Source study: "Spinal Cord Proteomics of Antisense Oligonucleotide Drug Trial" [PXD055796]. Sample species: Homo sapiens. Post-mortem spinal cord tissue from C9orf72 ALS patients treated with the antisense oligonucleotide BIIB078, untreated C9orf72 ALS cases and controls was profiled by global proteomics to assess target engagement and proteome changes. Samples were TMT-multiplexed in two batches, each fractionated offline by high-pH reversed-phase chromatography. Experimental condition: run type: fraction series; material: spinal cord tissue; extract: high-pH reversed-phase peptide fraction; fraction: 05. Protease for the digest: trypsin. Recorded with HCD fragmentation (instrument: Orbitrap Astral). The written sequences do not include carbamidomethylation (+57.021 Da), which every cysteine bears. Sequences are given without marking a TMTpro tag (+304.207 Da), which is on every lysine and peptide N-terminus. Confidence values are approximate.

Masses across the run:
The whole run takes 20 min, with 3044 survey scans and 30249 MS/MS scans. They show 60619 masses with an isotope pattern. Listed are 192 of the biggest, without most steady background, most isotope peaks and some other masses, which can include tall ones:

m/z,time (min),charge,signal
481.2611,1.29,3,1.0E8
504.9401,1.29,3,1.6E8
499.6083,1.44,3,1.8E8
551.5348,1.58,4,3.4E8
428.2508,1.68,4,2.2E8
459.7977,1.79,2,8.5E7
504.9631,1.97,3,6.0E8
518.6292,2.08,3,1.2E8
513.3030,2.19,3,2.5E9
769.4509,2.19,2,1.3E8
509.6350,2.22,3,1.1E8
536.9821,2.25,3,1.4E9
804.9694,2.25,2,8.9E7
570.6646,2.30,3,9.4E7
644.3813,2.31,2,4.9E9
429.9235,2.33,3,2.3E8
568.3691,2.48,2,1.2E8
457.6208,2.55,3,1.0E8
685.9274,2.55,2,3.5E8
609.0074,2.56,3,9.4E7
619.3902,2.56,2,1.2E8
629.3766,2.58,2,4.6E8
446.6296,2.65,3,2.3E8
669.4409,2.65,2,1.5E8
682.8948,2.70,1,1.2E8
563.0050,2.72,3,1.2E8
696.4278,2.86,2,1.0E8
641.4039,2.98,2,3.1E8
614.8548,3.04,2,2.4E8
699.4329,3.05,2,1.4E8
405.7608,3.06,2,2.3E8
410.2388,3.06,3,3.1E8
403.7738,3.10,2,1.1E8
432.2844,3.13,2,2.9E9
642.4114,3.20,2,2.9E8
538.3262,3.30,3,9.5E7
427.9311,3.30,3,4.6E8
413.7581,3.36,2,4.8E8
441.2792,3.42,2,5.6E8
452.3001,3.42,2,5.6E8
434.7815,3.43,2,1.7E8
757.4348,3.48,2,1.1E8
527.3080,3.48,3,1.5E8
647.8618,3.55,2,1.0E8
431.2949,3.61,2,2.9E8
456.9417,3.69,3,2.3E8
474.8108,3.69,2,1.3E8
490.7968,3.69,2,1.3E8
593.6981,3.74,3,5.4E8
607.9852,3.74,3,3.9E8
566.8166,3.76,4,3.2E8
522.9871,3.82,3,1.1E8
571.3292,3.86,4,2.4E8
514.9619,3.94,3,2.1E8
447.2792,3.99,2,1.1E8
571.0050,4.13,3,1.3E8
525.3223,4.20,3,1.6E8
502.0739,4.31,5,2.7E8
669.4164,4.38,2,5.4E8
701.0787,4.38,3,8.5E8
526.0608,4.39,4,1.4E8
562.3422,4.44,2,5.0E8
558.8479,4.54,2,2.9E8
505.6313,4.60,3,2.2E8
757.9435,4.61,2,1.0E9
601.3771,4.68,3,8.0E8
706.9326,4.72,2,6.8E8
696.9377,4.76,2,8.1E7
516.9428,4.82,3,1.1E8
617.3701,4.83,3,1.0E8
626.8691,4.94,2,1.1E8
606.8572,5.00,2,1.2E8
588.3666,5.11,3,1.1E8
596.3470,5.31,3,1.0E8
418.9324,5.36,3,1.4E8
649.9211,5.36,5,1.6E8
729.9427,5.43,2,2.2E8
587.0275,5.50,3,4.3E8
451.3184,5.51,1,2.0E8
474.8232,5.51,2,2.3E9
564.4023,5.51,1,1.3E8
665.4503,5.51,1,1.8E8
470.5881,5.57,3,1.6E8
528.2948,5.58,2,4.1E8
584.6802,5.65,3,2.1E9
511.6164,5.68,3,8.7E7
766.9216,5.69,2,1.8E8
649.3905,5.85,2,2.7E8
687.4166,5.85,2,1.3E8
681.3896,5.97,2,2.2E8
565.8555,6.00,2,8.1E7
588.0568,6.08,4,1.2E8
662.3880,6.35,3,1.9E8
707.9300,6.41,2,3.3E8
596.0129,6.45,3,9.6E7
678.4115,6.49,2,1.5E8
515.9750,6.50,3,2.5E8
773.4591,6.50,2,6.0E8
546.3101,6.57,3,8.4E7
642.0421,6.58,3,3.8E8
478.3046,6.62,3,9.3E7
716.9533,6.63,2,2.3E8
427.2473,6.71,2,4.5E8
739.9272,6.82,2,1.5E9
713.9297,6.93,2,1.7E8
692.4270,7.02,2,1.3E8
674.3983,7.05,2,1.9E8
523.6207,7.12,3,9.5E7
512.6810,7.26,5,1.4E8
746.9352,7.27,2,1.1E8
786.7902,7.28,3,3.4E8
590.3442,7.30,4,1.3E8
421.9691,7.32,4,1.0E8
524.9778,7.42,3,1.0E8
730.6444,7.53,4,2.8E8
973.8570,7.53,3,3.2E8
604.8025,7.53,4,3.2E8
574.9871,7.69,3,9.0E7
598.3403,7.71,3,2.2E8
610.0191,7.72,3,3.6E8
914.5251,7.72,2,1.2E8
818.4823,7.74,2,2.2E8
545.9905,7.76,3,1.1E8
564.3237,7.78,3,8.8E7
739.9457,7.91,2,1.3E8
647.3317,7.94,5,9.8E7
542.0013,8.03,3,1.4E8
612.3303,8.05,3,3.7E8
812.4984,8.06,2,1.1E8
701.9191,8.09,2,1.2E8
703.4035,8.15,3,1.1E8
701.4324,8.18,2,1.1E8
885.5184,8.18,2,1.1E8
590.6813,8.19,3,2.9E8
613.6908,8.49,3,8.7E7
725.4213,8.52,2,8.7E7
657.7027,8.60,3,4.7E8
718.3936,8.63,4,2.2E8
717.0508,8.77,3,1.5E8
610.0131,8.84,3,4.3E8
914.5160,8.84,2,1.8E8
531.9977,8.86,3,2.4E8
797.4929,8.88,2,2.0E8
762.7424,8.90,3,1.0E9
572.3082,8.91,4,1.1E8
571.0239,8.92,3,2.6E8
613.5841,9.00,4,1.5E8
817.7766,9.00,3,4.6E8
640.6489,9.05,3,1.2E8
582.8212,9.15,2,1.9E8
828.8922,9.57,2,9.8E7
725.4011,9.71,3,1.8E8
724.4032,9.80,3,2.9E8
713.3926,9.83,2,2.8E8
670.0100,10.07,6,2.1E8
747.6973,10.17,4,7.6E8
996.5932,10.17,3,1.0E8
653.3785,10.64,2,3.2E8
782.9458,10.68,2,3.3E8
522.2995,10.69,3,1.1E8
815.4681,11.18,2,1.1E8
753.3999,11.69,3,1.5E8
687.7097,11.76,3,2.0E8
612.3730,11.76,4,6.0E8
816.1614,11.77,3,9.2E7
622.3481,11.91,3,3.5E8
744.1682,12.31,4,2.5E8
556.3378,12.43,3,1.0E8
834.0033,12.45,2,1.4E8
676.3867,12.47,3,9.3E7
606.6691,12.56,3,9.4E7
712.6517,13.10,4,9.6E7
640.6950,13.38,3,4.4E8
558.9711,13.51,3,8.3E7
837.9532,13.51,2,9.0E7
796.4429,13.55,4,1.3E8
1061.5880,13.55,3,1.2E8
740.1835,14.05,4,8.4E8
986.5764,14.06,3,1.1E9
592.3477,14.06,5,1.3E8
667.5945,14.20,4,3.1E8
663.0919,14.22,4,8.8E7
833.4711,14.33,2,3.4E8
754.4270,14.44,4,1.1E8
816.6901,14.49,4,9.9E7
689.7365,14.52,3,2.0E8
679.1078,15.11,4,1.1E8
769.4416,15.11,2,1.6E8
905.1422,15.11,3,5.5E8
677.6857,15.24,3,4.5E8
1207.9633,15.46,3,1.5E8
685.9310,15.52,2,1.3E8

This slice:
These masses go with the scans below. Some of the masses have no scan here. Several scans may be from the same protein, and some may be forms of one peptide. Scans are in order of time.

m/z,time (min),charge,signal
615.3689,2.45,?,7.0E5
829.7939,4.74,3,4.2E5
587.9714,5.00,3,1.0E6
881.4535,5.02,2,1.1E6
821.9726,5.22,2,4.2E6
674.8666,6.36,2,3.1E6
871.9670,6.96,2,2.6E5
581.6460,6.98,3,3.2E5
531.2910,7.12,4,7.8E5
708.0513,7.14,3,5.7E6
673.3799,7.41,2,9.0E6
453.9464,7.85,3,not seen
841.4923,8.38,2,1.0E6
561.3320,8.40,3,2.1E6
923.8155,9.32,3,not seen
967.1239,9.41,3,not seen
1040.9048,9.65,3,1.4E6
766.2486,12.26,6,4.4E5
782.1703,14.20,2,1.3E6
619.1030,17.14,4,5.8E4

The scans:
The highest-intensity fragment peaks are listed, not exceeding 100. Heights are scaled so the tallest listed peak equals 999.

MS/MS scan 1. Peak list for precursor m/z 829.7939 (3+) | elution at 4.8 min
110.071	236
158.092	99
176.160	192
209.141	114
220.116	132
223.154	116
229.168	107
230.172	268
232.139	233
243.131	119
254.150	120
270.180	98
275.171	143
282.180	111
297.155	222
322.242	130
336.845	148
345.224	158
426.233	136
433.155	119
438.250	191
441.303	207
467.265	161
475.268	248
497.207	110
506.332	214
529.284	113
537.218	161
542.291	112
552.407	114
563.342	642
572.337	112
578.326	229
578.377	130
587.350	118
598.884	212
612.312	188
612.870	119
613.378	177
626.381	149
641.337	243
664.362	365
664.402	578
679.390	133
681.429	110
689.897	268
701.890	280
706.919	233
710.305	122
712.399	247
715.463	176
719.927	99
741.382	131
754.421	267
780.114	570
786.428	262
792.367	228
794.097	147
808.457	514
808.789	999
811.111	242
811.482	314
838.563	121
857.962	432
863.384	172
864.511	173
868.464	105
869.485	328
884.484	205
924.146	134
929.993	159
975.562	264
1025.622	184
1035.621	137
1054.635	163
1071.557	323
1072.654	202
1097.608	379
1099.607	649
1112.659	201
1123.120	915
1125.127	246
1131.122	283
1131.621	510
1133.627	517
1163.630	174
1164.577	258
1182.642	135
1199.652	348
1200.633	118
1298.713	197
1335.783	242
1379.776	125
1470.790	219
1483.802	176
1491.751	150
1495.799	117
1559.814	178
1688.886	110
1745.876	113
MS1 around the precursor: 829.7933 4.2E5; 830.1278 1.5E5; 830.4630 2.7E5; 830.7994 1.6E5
Matched peaks: y2 at 232.139, y3 at 345.224, y5 at 587.350, b2 at 838.563, b4 at 1054.635, b5++ at 563.342, b6++ at 612.870, b10++ at 857.962, y1-NH3 at 158.092, y8-NH3 at 884.484, prec-CH4SO+++ at 808.457, b6++ 13C at 613.378, prec-CH4SO+++ 13C at 808.789
Best candidate: KTESAVSQM[Oxidation]QSVIELGR
Probability: 90%

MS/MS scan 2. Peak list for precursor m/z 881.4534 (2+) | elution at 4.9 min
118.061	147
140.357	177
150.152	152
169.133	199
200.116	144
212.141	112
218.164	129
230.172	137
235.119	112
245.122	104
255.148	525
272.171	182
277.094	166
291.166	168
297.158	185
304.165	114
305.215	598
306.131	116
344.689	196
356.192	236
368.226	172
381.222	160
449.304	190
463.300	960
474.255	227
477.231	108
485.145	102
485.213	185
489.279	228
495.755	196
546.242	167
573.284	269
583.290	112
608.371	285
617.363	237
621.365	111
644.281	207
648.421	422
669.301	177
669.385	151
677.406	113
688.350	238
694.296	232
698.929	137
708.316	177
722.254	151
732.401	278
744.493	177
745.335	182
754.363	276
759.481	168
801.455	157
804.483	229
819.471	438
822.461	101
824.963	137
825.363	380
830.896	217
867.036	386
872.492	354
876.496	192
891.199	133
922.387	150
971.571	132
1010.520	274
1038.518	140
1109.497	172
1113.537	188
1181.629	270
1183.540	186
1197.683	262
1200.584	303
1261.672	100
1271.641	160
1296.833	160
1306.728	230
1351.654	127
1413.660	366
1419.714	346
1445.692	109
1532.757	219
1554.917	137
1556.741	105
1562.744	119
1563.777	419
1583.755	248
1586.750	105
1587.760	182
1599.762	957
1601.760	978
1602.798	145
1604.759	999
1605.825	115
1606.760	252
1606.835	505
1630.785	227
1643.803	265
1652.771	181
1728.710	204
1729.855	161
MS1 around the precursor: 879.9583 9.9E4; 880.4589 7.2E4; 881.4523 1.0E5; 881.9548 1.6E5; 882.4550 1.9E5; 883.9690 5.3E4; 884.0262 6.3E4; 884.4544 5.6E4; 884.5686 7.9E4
Matched peaks: y2 at 272.171, y4 at 546.242, y6 at 745.335, y10 at 1113.537, y11 at 1200.584, y12 at 1271.641, b5 at 819.471, b12 at 1587.760, y2-NH3 at 255.148, y7-NH3 at 825.363, y9-H2O at 1038.518, y11-NH3 at 1183.540, b5-H2O at 801.455, a1 at 463.300, a3 at 621.365, intact tag at 305.215
Best candidate: WASGLTPAQNCPR
Probability: 99%

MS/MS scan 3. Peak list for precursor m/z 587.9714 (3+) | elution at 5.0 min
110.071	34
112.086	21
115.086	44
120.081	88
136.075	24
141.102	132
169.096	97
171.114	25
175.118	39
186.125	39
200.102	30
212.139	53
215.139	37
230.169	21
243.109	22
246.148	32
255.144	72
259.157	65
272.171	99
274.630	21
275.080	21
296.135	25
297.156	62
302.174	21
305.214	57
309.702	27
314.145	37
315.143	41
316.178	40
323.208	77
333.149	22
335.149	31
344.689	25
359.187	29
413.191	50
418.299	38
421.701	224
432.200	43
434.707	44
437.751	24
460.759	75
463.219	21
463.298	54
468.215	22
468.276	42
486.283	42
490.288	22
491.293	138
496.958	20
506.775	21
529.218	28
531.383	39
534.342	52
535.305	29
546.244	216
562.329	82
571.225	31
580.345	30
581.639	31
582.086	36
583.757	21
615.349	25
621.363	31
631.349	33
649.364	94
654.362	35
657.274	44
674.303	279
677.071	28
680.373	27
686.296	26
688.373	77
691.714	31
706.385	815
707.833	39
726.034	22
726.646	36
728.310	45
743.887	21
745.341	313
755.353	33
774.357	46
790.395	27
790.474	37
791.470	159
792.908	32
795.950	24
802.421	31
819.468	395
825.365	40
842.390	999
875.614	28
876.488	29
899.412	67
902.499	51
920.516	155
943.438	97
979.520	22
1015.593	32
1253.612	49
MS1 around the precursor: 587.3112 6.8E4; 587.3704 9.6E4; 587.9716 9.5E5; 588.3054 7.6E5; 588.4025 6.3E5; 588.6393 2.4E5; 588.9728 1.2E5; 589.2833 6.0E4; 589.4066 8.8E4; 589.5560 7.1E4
Same neutral mass as scan 2, at another charge and at about the same time. Recurring here: that scan's b5, y2, y4 and y6.
Matched peaks: y1 at 175.118, y2 at 272.171, y3 at 432.200, y4 at 546.244, y5 at 674.303, y6 at 745.341, y7 at 842.390, y7++ at 421.701, y8 at 943.438, b1 at 491.293, b2 at 562.329, b3 at 649.364, b4 at 706.385, b5 at 819.468, b6 at 920.516, y2-NH3 at 255.144, y4-NH3 at 529.218, y5-NH3 at 657.274, y6-NH3 at 728.310, y7-NH3 at 825.365, y7-NH3++ at 413.191, y8-H2O++ at 463.219, y12-H2O at 1253.612, b3-H2O at 631.349, b4-H2O at 688.373, b6-H2O at 902.499, a1 at 463.298, a2 at 534.342, a3 at 621.363, a5 at 791.470, internal PA-CO at 141.102, internal PA at 169.096, internal GL at 171.114, internal AQ at 200.102, internal LT at 215.139, internal QN at 243.109, internal NC at 275.080, internal PAQ at 297.156, internal AQN at 314.145, internal PAQNC at 571.225, imm(R-NH3) at 112.086, intact tag at 305.214
Best candidate: WASGLTPAQNCPR
Probability: 99%

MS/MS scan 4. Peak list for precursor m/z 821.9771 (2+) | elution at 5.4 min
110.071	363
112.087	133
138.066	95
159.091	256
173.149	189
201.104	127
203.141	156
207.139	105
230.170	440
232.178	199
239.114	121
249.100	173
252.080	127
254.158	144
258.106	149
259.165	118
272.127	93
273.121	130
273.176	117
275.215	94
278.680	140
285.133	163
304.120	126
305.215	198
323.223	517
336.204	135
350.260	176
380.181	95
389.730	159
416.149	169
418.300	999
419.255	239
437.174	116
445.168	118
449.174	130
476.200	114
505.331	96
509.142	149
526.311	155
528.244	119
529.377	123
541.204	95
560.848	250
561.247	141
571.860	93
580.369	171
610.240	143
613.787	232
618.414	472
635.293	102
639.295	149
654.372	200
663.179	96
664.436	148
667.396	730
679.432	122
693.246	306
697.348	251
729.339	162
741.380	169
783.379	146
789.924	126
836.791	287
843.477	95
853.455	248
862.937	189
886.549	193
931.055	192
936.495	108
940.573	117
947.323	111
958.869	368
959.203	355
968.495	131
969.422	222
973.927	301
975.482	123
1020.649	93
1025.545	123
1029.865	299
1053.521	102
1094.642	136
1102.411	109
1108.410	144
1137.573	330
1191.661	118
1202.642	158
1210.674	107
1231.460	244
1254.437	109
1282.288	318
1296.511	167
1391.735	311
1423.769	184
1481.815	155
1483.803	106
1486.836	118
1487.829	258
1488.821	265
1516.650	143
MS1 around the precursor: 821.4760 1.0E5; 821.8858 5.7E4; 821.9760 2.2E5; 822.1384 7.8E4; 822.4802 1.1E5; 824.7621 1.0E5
Matched peaks: y2 at 580.369, y3 at 667.396, y5 at 853.455, y7 at 1025.545, b1 at 418.300, b3 at 618.414, y6-H2O at 936.495, intact tag at 305.215
Best candidate: LLSATGESEK
Probability: 95%

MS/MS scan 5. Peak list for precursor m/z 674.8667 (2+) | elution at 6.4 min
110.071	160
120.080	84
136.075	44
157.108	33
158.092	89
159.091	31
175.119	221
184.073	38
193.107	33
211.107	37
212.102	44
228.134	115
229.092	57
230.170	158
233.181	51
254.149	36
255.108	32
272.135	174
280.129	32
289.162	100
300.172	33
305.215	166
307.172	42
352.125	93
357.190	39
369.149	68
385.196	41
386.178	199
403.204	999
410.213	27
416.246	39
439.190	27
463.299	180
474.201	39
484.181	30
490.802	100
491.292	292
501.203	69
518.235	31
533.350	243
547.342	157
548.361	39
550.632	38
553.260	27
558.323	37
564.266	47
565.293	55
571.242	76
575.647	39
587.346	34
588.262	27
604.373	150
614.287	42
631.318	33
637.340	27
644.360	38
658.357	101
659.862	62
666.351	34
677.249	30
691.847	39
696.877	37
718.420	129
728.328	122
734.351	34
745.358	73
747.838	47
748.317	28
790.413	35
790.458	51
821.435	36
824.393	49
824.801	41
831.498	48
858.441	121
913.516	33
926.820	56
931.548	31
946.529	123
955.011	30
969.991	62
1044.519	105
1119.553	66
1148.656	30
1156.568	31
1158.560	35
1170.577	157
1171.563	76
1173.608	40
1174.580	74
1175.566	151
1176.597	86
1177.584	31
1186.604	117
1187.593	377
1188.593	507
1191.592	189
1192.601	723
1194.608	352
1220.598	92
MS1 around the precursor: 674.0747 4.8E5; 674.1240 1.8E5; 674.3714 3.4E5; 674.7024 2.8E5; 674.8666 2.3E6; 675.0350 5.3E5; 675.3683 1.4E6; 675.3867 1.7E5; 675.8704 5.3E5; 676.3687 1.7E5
Matched peaks: y1 at 175.119, y2 at 289.162, y3 at 403.204, y4 at 518.235, y5 at 631.318, y6 at 745.358, y7 at 858.441, b1 at 491.292, b2 at 604.373, b3 at 718.420, b4 at 831.498, b5 at 946.529, y1-H2O at 157.108, y1-NH3 at 158.092, y2-NH3 at 272.135, y3-H2O at 385.196, y3-NH3 at 386.178, y4-NH3 at 501.203, y5-NH3 at 614.287, y6-NH3 at 728.328, a1 at 463.299, prec-NH3++ at 666.351, imm(W) at 159.091, intact tag at 305.215
Best candidate: WINLDNNR
Probability: 99%

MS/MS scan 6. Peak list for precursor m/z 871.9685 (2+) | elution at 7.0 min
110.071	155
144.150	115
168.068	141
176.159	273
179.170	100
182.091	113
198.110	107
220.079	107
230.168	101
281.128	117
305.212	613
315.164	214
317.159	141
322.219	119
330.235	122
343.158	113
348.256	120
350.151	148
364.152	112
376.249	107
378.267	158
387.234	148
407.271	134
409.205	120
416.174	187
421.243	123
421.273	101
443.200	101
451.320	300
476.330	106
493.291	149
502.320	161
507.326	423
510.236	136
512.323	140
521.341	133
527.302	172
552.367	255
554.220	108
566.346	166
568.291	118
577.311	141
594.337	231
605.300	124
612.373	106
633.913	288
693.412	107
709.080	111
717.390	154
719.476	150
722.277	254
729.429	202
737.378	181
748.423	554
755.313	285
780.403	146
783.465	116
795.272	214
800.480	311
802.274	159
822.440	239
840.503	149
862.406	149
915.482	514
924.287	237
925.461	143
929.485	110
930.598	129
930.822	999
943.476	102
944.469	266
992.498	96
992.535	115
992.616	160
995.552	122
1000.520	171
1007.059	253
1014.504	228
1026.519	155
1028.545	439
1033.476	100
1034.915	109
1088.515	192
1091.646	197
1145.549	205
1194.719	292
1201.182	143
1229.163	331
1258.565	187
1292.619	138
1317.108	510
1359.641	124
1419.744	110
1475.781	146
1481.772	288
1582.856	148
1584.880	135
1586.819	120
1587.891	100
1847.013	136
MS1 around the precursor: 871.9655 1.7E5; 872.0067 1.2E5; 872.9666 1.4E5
Matched peaks: y1 at 451.320, y3 at 729.429, y4 at 800.480, b2 at 493.291, b3 at 594.337, b5 at 780.403, b6 at 943.476, b7 at 1014.504, b8 at 1145.549, b9 at 1292.619, b6-H2O at 925.461, a1 at 378.267, a3 at 566.346, intact tag at 305.212
Best candidate: TSTADYAMFK
Probability: 90%

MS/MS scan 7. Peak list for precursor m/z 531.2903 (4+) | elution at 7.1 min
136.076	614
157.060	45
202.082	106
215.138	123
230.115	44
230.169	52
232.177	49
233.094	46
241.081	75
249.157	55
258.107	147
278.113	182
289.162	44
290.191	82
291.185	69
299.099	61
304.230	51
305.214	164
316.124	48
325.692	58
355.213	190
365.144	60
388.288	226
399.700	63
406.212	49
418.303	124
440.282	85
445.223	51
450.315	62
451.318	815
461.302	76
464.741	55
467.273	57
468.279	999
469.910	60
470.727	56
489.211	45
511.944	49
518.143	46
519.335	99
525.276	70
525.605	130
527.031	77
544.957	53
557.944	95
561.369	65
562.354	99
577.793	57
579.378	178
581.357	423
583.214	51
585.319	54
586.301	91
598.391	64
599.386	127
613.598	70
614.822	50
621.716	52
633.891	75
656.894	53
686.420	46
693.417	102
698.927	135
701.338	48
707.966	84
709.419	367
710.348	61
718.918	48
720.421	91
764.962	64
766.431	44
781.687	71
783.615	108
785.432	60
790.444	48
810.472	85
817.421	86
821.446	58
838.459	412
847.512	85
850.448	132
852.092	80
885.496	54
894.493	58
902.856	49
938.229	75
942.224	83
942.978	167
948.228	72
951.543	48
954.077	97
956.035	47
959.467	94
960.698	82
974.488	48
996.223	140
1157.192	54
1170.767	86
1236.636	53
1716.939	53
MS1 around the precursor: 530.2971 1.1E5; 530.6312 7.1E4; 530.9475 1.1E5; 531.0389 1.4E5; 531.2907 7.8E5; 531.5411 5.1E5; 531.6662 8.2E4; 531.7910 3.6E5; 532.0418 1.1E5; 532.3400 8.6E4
Matched peaks: y1 at 451.318, y2 at 579.378, y2++ at 290.191, y3 at 693.417, y5 at 894.493, y7++ at 586.301, b1 at 468.279, b2 at 581.357, b3 at 709.419, b4 at 838.459, b5 at 951.543, y2-H2O at 561.369, y2-NH3 at 562.354, y4-NH3 at 790.444, y7-NH3++ at 577.793, a1 at 440.282, prec-NH3++++ at 527.031, internal NS at 202.082, internal QE at 258.107, internal YN at 278.113, internal NSN at 316.124, internal YNS at 365.144, imm(Y) at 136.076, intact tag at 305.214
Best candidate: YLQEIYNSNNQK
Probability: 99%

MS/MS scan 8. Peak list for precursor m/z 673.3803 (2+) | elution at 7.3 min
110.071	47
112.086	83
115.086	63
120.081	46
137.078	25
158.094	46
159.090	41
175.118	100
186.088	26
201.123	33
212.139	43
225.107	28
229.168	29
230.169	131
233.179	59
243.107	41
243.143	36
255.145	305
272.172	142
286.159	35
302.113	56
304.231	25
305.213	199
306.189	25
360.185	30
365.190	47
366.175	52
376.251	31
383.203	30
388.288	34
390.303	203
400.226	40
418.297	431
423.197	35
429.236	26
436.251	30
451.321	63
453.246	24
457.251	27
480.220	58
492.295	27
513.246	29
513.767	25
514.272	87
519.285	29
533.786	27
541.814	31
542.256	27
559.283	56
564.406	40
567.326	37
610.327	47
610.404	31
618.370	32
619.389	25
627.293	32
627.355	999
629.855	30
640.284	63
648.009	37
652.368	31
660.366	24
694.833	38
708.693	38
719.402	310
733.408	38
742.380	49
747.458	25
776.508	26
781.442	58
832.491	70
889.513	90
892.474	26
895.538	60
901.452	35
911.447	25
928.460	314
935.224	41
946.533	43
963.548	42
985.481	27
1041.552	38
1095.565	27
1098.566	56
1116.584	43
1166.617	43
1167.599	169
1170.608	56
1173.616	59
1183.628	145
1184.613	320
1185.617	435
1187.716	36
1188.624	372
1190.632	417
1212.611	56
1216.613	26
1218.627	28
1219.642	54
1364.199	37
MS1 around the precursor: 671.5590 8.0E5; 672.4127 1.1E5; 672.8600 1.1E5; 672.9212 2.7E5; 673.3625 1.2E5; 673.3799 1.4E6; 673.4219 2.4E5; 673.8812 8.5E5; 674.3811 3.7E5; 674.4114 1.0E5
Matched peaks: y1 at 175.118, y2 at 272.172, y3 at 400.226, y4 at 457.251, y5 at 514.272, y6 at 627.355, y7 at 742.380, y8 at 928.460, b1 at 418.297, b3 at 719.402, b4 at 832.491, b5 at 889.513, b6 at 946.533, y1-NH3 at 158.094, y2-NH3 at 255.145, y3-NH3 at 383.203, y6-NH3 at 610.327, y8-NH3 at 911.447, a1 at 390.303, internal GQ at 186.088, internal GGQ at 243.107, internal WD at 302.113, imm(R-NH3) at 112.086, imm(W) at 159.090, intact tag at 305.213
Best candidate: LWDIGGQPR
Probability: 50%
Not ruled out: IWDIGGQPR, probability 50%
Leucine and isoleucine cannot be told apart here.

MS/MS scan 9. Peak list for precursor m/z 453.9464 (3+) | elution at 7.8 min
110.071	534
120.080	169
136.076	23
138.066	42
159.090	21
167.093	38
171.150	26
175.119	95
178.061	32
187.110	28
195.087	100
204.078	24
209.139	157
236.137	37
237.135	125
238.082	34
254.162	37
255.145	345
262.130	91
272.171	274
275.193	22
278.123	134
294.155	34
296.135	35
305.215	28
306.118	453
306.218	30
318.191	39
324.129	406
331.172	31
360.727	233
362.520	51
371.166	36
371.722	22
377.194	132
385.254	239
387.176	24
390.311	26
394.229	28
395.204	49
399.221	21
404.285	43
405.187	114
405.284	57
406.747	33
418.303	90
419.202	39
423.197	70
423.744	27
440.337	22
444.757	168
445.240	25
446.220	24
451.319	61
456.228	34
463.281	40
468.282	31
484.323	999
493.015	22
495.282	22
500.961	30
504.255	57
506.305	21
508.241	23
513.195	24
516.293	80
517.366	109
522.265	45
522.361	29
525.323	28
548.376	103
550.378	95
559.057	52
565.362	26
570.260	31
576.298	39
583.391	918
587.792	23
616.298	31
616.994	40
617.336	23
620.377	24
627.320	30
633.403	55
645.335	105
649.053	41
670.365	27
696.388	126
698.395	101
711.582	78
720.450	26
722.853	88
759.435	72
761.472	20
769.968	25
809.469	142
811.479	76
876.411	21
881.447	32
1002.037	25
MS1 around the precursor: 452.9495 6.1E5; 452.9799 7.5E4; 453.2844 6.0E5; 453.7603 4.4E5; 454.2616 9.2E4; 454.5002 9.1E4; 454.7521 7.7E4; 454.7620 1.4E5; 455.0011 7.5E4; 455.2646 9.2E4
Matched peaks: y1 at 175.119, y4 at 516.293, y5 at 645.335, b1 at 418.303, b2 at 517.366, y5-H2O at 627.320, a1 at 390.311, intact tag at 305.215
Best candidate: LVVVELNNR
Probability: 90%

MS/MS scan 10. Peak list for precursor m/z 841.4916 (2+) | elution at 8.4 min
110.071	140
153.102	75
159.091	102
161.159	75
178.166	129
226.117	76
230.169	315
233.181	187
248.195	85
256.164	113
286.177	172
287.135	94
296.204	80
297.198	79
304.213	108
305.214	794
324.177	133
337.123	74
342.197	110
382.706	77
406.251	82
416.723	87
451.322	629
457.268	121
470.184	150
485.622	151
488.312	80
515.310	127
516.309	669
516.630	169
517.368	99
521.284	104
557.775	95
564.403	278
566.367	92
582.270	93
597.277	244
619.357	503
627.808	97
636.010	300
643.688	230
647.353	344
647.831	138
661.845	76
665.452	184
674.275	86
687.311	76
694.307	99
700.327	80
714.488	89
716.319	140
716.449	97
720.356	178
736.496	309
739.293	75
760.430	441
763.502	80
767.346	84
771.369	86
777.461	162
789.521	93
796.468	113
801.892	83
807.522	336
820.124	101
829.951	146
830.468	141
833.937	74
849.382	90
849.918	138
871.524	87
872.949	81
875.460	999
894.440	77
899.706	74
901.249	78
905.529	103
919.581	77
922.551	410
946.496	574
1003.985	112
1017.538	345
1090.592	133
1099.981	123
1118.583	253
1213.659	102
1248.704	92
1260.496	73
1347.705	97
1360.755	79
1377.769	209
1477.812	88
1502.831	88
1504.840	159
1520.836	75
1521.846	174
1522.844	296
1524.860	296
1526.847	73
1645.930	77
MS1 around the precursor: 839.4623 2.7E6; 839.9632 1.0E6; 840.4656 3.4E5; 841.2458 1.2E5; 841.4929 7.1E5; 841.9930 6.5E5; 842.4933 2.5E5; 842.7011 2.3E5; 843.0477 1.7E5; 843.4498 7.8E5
Matched peaks: y1 at 451.322, y2 at 564.403, y3 at 665.452, y4 at 736.496, y5 at 807.522, y6 at 922.551, b2 at 516.309, b3 at 647.353, b4 at 760.430, b5 at 875.460, b6 at 946.496, b7 at 1017.538, b8 at 1118.583, y5-H2O at 789.521, y6-NH3 at 905.529, b9-H2O at 1213.659, a2 at 488.312, a3 at 619.357, a8 at 1090.592, internal ATL at 286.177, intact tag at 305.214
Best candidate: PNMIDAATLK
Probability: 99%

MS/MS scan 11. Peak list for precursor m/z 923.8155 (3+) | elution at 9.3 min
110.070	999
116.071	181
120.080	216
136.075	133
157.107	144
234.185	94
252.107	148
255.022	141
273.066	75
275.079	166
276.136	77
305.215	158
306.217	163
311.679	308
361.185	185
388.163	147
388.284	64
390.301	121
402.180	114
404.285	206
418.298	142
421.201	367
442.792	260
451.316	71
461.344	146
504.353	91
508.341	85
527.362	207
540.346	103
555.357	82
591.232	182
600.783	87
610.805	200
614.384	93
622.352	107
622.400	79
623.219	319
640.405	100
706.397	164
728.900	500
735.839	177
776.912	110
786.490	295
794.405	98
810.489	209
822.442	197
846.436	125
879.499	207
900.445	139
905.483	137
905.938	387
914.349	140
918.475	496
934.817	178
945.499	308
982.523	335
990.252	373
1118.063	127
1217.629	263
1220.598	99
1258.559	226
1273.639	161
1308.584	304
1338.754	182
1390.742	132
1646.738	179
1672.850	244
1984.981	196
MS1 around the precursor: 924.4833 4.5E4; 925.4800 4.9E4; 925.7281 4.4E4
Matched peaks: y1 at 451.316, y2 at 508.341, b1 at 404.285, b3 at 622.352, b5 at 822.442, b8 at 1220.598, b8++ at 610.805, b14++ at 945.499, b6-H2O at 918.475, imm(H) at 110.070, imm(F) at 120.080, intact tag at 305.215
Best candidate: VM[Oxidation]AEANHFIDLSQIPCNGK as its M+1 isotope
Probability: 45%

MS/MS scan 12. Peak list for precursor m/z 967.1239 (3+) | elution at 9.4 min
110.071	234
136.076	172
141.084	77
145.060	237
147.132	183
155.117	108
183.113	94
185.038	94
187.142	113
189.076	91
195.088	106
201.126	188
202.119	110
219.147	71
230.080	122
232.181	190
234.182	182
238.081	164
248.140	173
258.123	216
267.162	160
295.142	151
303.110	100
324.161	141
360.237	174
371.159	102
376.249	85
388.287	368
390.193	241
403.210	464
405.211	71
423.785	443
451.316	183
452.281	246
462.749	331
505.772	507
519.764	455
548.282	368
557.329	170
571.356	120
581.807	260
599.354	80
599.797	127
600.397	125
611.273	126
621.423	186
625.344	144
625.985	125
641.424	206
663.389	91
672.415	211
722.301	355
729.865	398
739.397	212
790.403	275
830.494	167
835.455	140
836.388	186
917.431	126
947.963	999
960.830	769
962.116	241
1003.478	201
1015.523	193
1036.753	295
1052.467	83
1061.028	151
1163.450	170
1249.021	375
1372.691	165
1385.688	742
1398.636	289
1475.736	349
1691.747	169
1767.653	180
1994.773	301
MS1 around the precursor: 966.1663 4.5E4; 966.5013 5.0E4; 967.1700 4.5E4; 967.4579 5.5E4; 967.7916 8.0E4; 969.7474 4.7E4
Matched peaks: y1 at 451.316, y9 at 1398.636, b1 at 452.281, b2 at 599.354, b5++ at 462.749, b6++ at 519.764, b7++ at 548.282, b12-H2O++ at 836.388, a2 at 571.356, a3 at 672.415, imm(H) at 110.071
Best candidate: FFTSHNGMQFSTWDNDNDK
Probability: 90%

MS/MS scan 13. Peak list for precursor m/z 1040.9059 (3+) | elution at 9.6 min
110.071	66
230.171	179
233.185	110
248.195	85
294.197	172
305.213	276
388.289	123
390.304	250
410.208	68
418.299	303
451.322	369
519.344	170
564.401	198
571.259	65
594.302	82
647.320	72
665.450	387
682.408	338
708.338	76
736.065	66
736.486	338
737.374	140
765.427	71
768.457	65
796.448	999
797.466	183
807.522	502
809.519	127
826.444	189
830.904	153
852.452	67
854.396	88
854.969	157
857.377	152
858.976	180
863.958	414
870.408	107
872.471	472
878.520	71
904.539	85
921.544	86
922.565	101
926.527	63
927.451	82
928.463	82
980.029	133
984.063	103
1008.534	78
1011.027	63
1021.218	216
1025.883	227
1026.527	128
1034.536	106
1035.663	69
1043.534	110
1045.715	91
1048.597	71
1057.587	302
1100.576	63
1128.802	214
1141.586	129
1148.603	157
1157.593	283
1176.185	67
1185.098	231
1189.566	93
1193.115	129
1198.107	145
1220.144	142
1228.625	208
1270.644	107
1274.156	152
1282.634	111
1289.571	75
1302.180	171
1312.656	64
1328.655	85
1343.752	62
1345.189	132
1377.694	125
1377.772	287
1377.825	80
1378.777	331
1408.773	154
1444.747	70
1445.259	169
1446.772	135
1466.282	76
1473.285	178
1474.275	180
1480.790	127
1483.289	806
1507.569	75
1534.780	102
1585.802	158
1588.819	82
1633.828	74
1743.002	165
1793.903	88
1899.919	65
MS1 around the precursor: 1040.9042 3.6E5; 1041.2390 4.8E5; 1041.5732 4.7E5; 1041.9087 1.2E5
Compared with scan 10, the neutral mass is about 1438.73 Da heavier. The peaks in common include scan 10's y1, y2, y3, y4 and y5.
Matched peaks: y1 at 451.322, y2 at 564.401, y3 at 665.450, y4 at 736.486, y5 at 807.522, y10 at 1377.772, y17++ at 1220.144, b1 at 418.299, b2 at 519.344, b3 at 682.408, b4 at 796.448, b6 at 1008.534, b10++ at 872.471, b13++ at 1043.534, b15++ at 1157.593, b16++ at 1193.115, b17++ at 1228.625, y6-H2O at 904.539, y13-NH3++ at 984.063, b10-NH3++ at 863.958, b13-H2O++ at 1034.536, b15-H2O++ at 1148.603, b18-NH3++ at 1270.644, a1 at 390.304, a4 at 768.457, intact tag at 305.213, y10 13C at 1378.777
Best candidate: LTYNPDESSKPNMIDAATLK
Probability: 99%

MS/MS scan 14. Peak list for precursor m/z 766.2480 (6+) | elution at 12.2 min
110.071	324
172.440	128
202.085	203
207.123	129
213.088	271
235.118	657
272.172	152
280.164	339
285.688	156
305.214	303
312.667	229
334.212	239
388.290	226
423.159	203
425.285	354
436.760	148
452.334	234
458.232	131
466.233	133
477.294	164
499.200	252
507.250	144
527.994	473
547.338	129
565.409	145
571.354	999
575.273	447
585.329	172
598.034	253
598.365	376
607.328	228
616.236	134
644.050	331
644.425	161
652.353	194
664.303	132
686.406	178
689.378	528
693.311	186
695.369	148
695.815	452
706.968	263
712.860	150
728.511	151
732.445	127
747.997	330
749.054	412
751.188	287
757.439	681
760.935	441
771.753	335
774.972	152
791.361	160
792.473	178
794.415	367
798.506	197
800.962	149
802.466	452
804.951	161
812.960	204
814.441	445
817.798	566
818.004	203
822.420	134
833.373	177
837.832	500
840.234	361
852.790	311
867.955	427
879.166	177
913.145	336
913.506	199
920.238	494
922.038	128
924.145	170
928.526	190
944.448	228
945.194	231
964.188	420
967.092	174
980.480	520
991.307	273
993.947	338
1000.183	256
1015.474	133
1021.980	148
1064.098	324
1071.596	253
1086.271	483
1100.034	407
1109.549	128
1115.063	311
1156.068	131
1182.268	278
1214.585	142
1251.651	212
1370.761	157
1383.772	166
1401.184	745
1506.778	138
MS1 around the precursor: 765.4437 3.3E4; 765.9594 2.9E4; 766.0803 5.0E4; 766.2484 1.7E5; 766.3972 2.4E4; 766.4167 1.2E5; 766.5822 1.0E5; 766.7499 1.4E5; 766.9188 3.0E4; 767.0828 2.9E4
Matched peaks: y5 at 571.354, y7 at 814.441, y8 at 913.506, y20++ at 1156.068, b2 at 477.294, b4 at 689.378, b5 at 802.466, b9+++ at 527.994, b11+++ at 598.034, imm(H) at 110.071, intact tag at 305.214, b11+++ 13C at 598.365
Best candidate: TAPDLLPHKPLPASAYIEDGRFDLSMPHVQDPSLVR as its M+1 isotope
Probability: 90%

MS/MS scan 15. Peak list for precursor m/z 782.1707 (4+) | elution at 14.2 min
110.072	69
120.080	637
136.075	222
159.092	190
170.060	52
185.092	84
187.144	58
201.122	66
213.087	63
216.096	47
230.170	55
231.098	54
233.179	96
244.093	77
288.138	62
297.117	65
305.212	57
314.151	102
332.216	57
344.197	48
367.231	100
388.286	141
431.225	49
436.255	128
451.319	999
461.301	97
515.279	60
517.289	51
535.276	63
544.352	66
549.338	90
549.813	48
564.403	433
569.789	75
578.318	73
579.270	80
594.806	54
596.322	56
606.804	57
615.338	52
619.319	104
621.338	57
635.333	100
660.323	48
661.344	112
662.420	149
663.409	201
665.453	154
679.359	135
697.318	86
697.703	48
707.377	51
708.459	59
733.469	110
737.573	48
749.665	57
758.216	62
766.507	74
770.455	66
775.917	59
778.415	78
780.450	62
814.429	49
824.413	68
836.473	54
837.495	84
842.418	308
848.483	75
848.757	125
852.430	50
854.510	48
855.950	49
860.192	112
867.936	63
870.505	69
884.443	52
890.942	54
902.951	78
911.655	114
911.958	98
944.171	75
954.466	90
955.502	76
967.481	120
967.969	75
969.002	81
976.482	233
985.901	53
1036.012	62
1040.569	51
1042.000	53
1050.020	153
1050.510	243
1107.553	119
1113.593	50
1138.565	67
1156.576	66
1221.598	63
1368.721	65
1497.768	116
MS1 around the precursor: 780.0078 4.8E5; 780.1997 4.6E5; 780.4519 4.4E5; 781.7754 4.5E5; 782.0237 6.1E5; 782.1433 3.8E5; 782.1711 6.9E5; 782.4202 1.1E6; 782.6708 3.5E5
Matched peaks: y1 at 451.319, y2 at 564.403, y3 at 665.453, y4 at 766.507, b3 at 578.318, b4 at 679.359, b5 at 842.418, b6 at 955.502, b8 at 1156.576, b10 at 1368.721, b11 at 1497.768, b14++ at 911.958, b15++ at 976.482, b16++ at 1050.020, b4-H2O at 661.344, b5-H2O at 824.413, b8-H2O at 1138.565, b13-H2O++ at 852.430, b14-H2O++ at 902.951, b15-H2O++ at 967.481, b15-NH3++ at 967.969, b19-H2O++ at 1221.598, a5 at 814.429, internal TE-H2O at 213.087, internal TE at 231.098, imm(H) at 110.072, imm(F) at 120.080, imm(Y) at 136.075, intact tag at 305.212
Best candidate: SEGTYLNSVIESHTEFIFTTIK as its M+1 isotope
Probability: 99%

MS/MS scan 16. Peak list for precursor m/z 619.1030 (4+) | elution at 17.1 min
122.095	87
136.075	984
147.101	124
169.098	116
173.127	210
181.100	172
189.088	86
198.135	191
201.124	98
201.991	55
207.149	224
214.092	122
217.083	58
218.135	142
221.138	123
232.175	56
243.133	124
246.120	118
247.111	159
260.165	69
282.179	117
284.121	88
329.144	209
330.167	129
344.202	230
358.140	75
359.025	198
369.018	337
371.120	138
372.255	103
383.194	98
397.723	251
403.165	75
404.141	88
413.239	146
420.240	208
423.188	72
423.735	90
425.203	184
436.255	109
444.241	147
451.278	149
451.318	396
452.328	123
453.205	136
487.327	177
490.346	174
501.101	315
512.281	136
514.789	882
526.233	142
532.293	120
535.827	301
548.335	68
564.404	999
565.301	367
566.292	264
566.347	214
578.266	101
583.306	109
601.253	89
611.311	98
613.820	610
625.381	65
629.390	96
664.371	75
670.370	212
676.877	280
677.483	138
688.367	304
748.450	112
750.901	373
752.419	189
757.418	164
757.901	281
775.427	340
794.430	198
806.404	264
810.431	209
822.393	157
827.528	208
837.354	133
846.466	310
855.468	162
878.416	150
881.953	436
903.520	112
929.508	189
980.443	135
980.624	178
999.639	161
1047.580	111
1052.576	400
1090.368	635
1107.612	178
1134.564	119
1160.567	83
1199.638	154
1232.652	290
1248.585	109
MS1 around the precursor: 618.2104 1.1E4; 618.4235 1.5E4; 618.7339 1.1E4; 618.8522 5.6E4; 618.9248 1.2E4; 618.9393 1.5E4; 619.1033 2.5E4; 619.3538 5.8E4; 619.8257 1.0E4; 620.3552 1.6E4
Matched peaks: y1 at 451.318, y2 at 564.404, y3 at 677.483, b1 at 436.255, b2 at 565.301, b4 at 775.427, b5 at 846.466, b4-H2O at 757.418, b6-H2O at 929.508, imm(Y) at 136.075
Best candidate: MEPLATVESLEQYLLK as its M+1 isotope
Probability: 90%

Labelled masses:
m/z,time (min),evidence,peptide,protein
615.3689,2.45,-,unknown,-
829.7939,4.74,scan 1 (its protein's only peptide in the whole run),KTESAVSQM[Oxidation]QSVIELGR,IARS1 (rests on one peptide)
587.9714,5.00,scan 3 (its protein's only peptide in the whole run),WASGLTPAQNCPR,TAPBP (rests on one peptide)
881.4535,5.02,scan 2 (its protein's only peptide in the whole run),WASGLTPAQNCPR,TAPBP (rests on one peptide)
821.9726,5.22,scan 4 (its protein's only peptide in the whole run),LLSATGESEK,TSPAN8 (rests on one peptide)
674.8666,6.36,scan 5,WINLDNNR,PRELP
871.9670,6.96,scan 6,TSTADYAMFK,FGG
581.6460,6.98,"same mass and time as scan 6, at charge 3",TSTADYAMFK,FGG
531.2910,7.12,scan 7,YLQEIYNSNNQK,FGG
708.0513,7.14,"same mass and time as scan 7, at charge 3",YLQEIYNSNNQK,FGG
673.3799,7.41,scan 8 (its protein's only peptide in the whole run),LWDIGGQPR (I or L uncertain),ARL8A (or a close relative) (rests on one peptide)
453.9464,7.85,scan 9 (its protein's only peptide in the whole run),LVVVELNNR,HECTD1 (rests on one peptide)
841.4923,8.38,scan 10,PNMIDAATLK,FGG
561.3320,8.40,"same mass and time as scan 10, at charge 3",PNMIDAATLK,FGG
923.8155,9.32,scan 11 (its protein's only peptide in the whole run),VM[Oxidation]AEANHFIDLSQIPCNGK as its M+1 isotope (only a guess),"OGT, if the peptide is right (rests on one peptide)"
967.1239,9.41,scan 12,FFTSHNGMQFSTWDNDNDK,FGG
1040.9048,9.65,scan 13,LTYNPDESSKPNMIDAATLK,FGG
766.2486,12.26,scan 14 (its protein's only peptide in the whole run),TAPDLLPHKPLPASAYIEDGRFDLSMPHVQDPSLVR as its M+1 isotope,PTPRF (rests on one peptide)
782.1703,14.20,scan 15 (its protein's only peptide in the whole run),SEGTYLNSVIESHTEFIFTTIK as its M+1 isotope,IARS1 (rests on one peptide)
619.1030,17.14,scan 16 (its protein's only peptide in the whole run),MEPLATVESLEQYLLK as its M+1 isotope,HECTD1 (rests on one peptide)

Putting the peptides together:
- Scans 1 and 15: 2 peptides of Isoleucine--tRNA ligase, cytoplasmic (IARS1, P41252). These scans cover residues 817-833 and 1017-1038 of its 1262 residues.
- Scans 6, 7, 10, 12 and 13: 5 peptides of Fibrinogen gamma chain (FGG, P02679). These scans cover residues 92-111, 135-146, 283-292 and 329-347 of its 453 residues.
- Scans 9 and 16: 2 peptides of E3 ubiquitin-protein ligase HECTD1 (HECTD1, Q9ULT8). These scans cover residues 106-114 and 1022-1037 of its 2610 residues.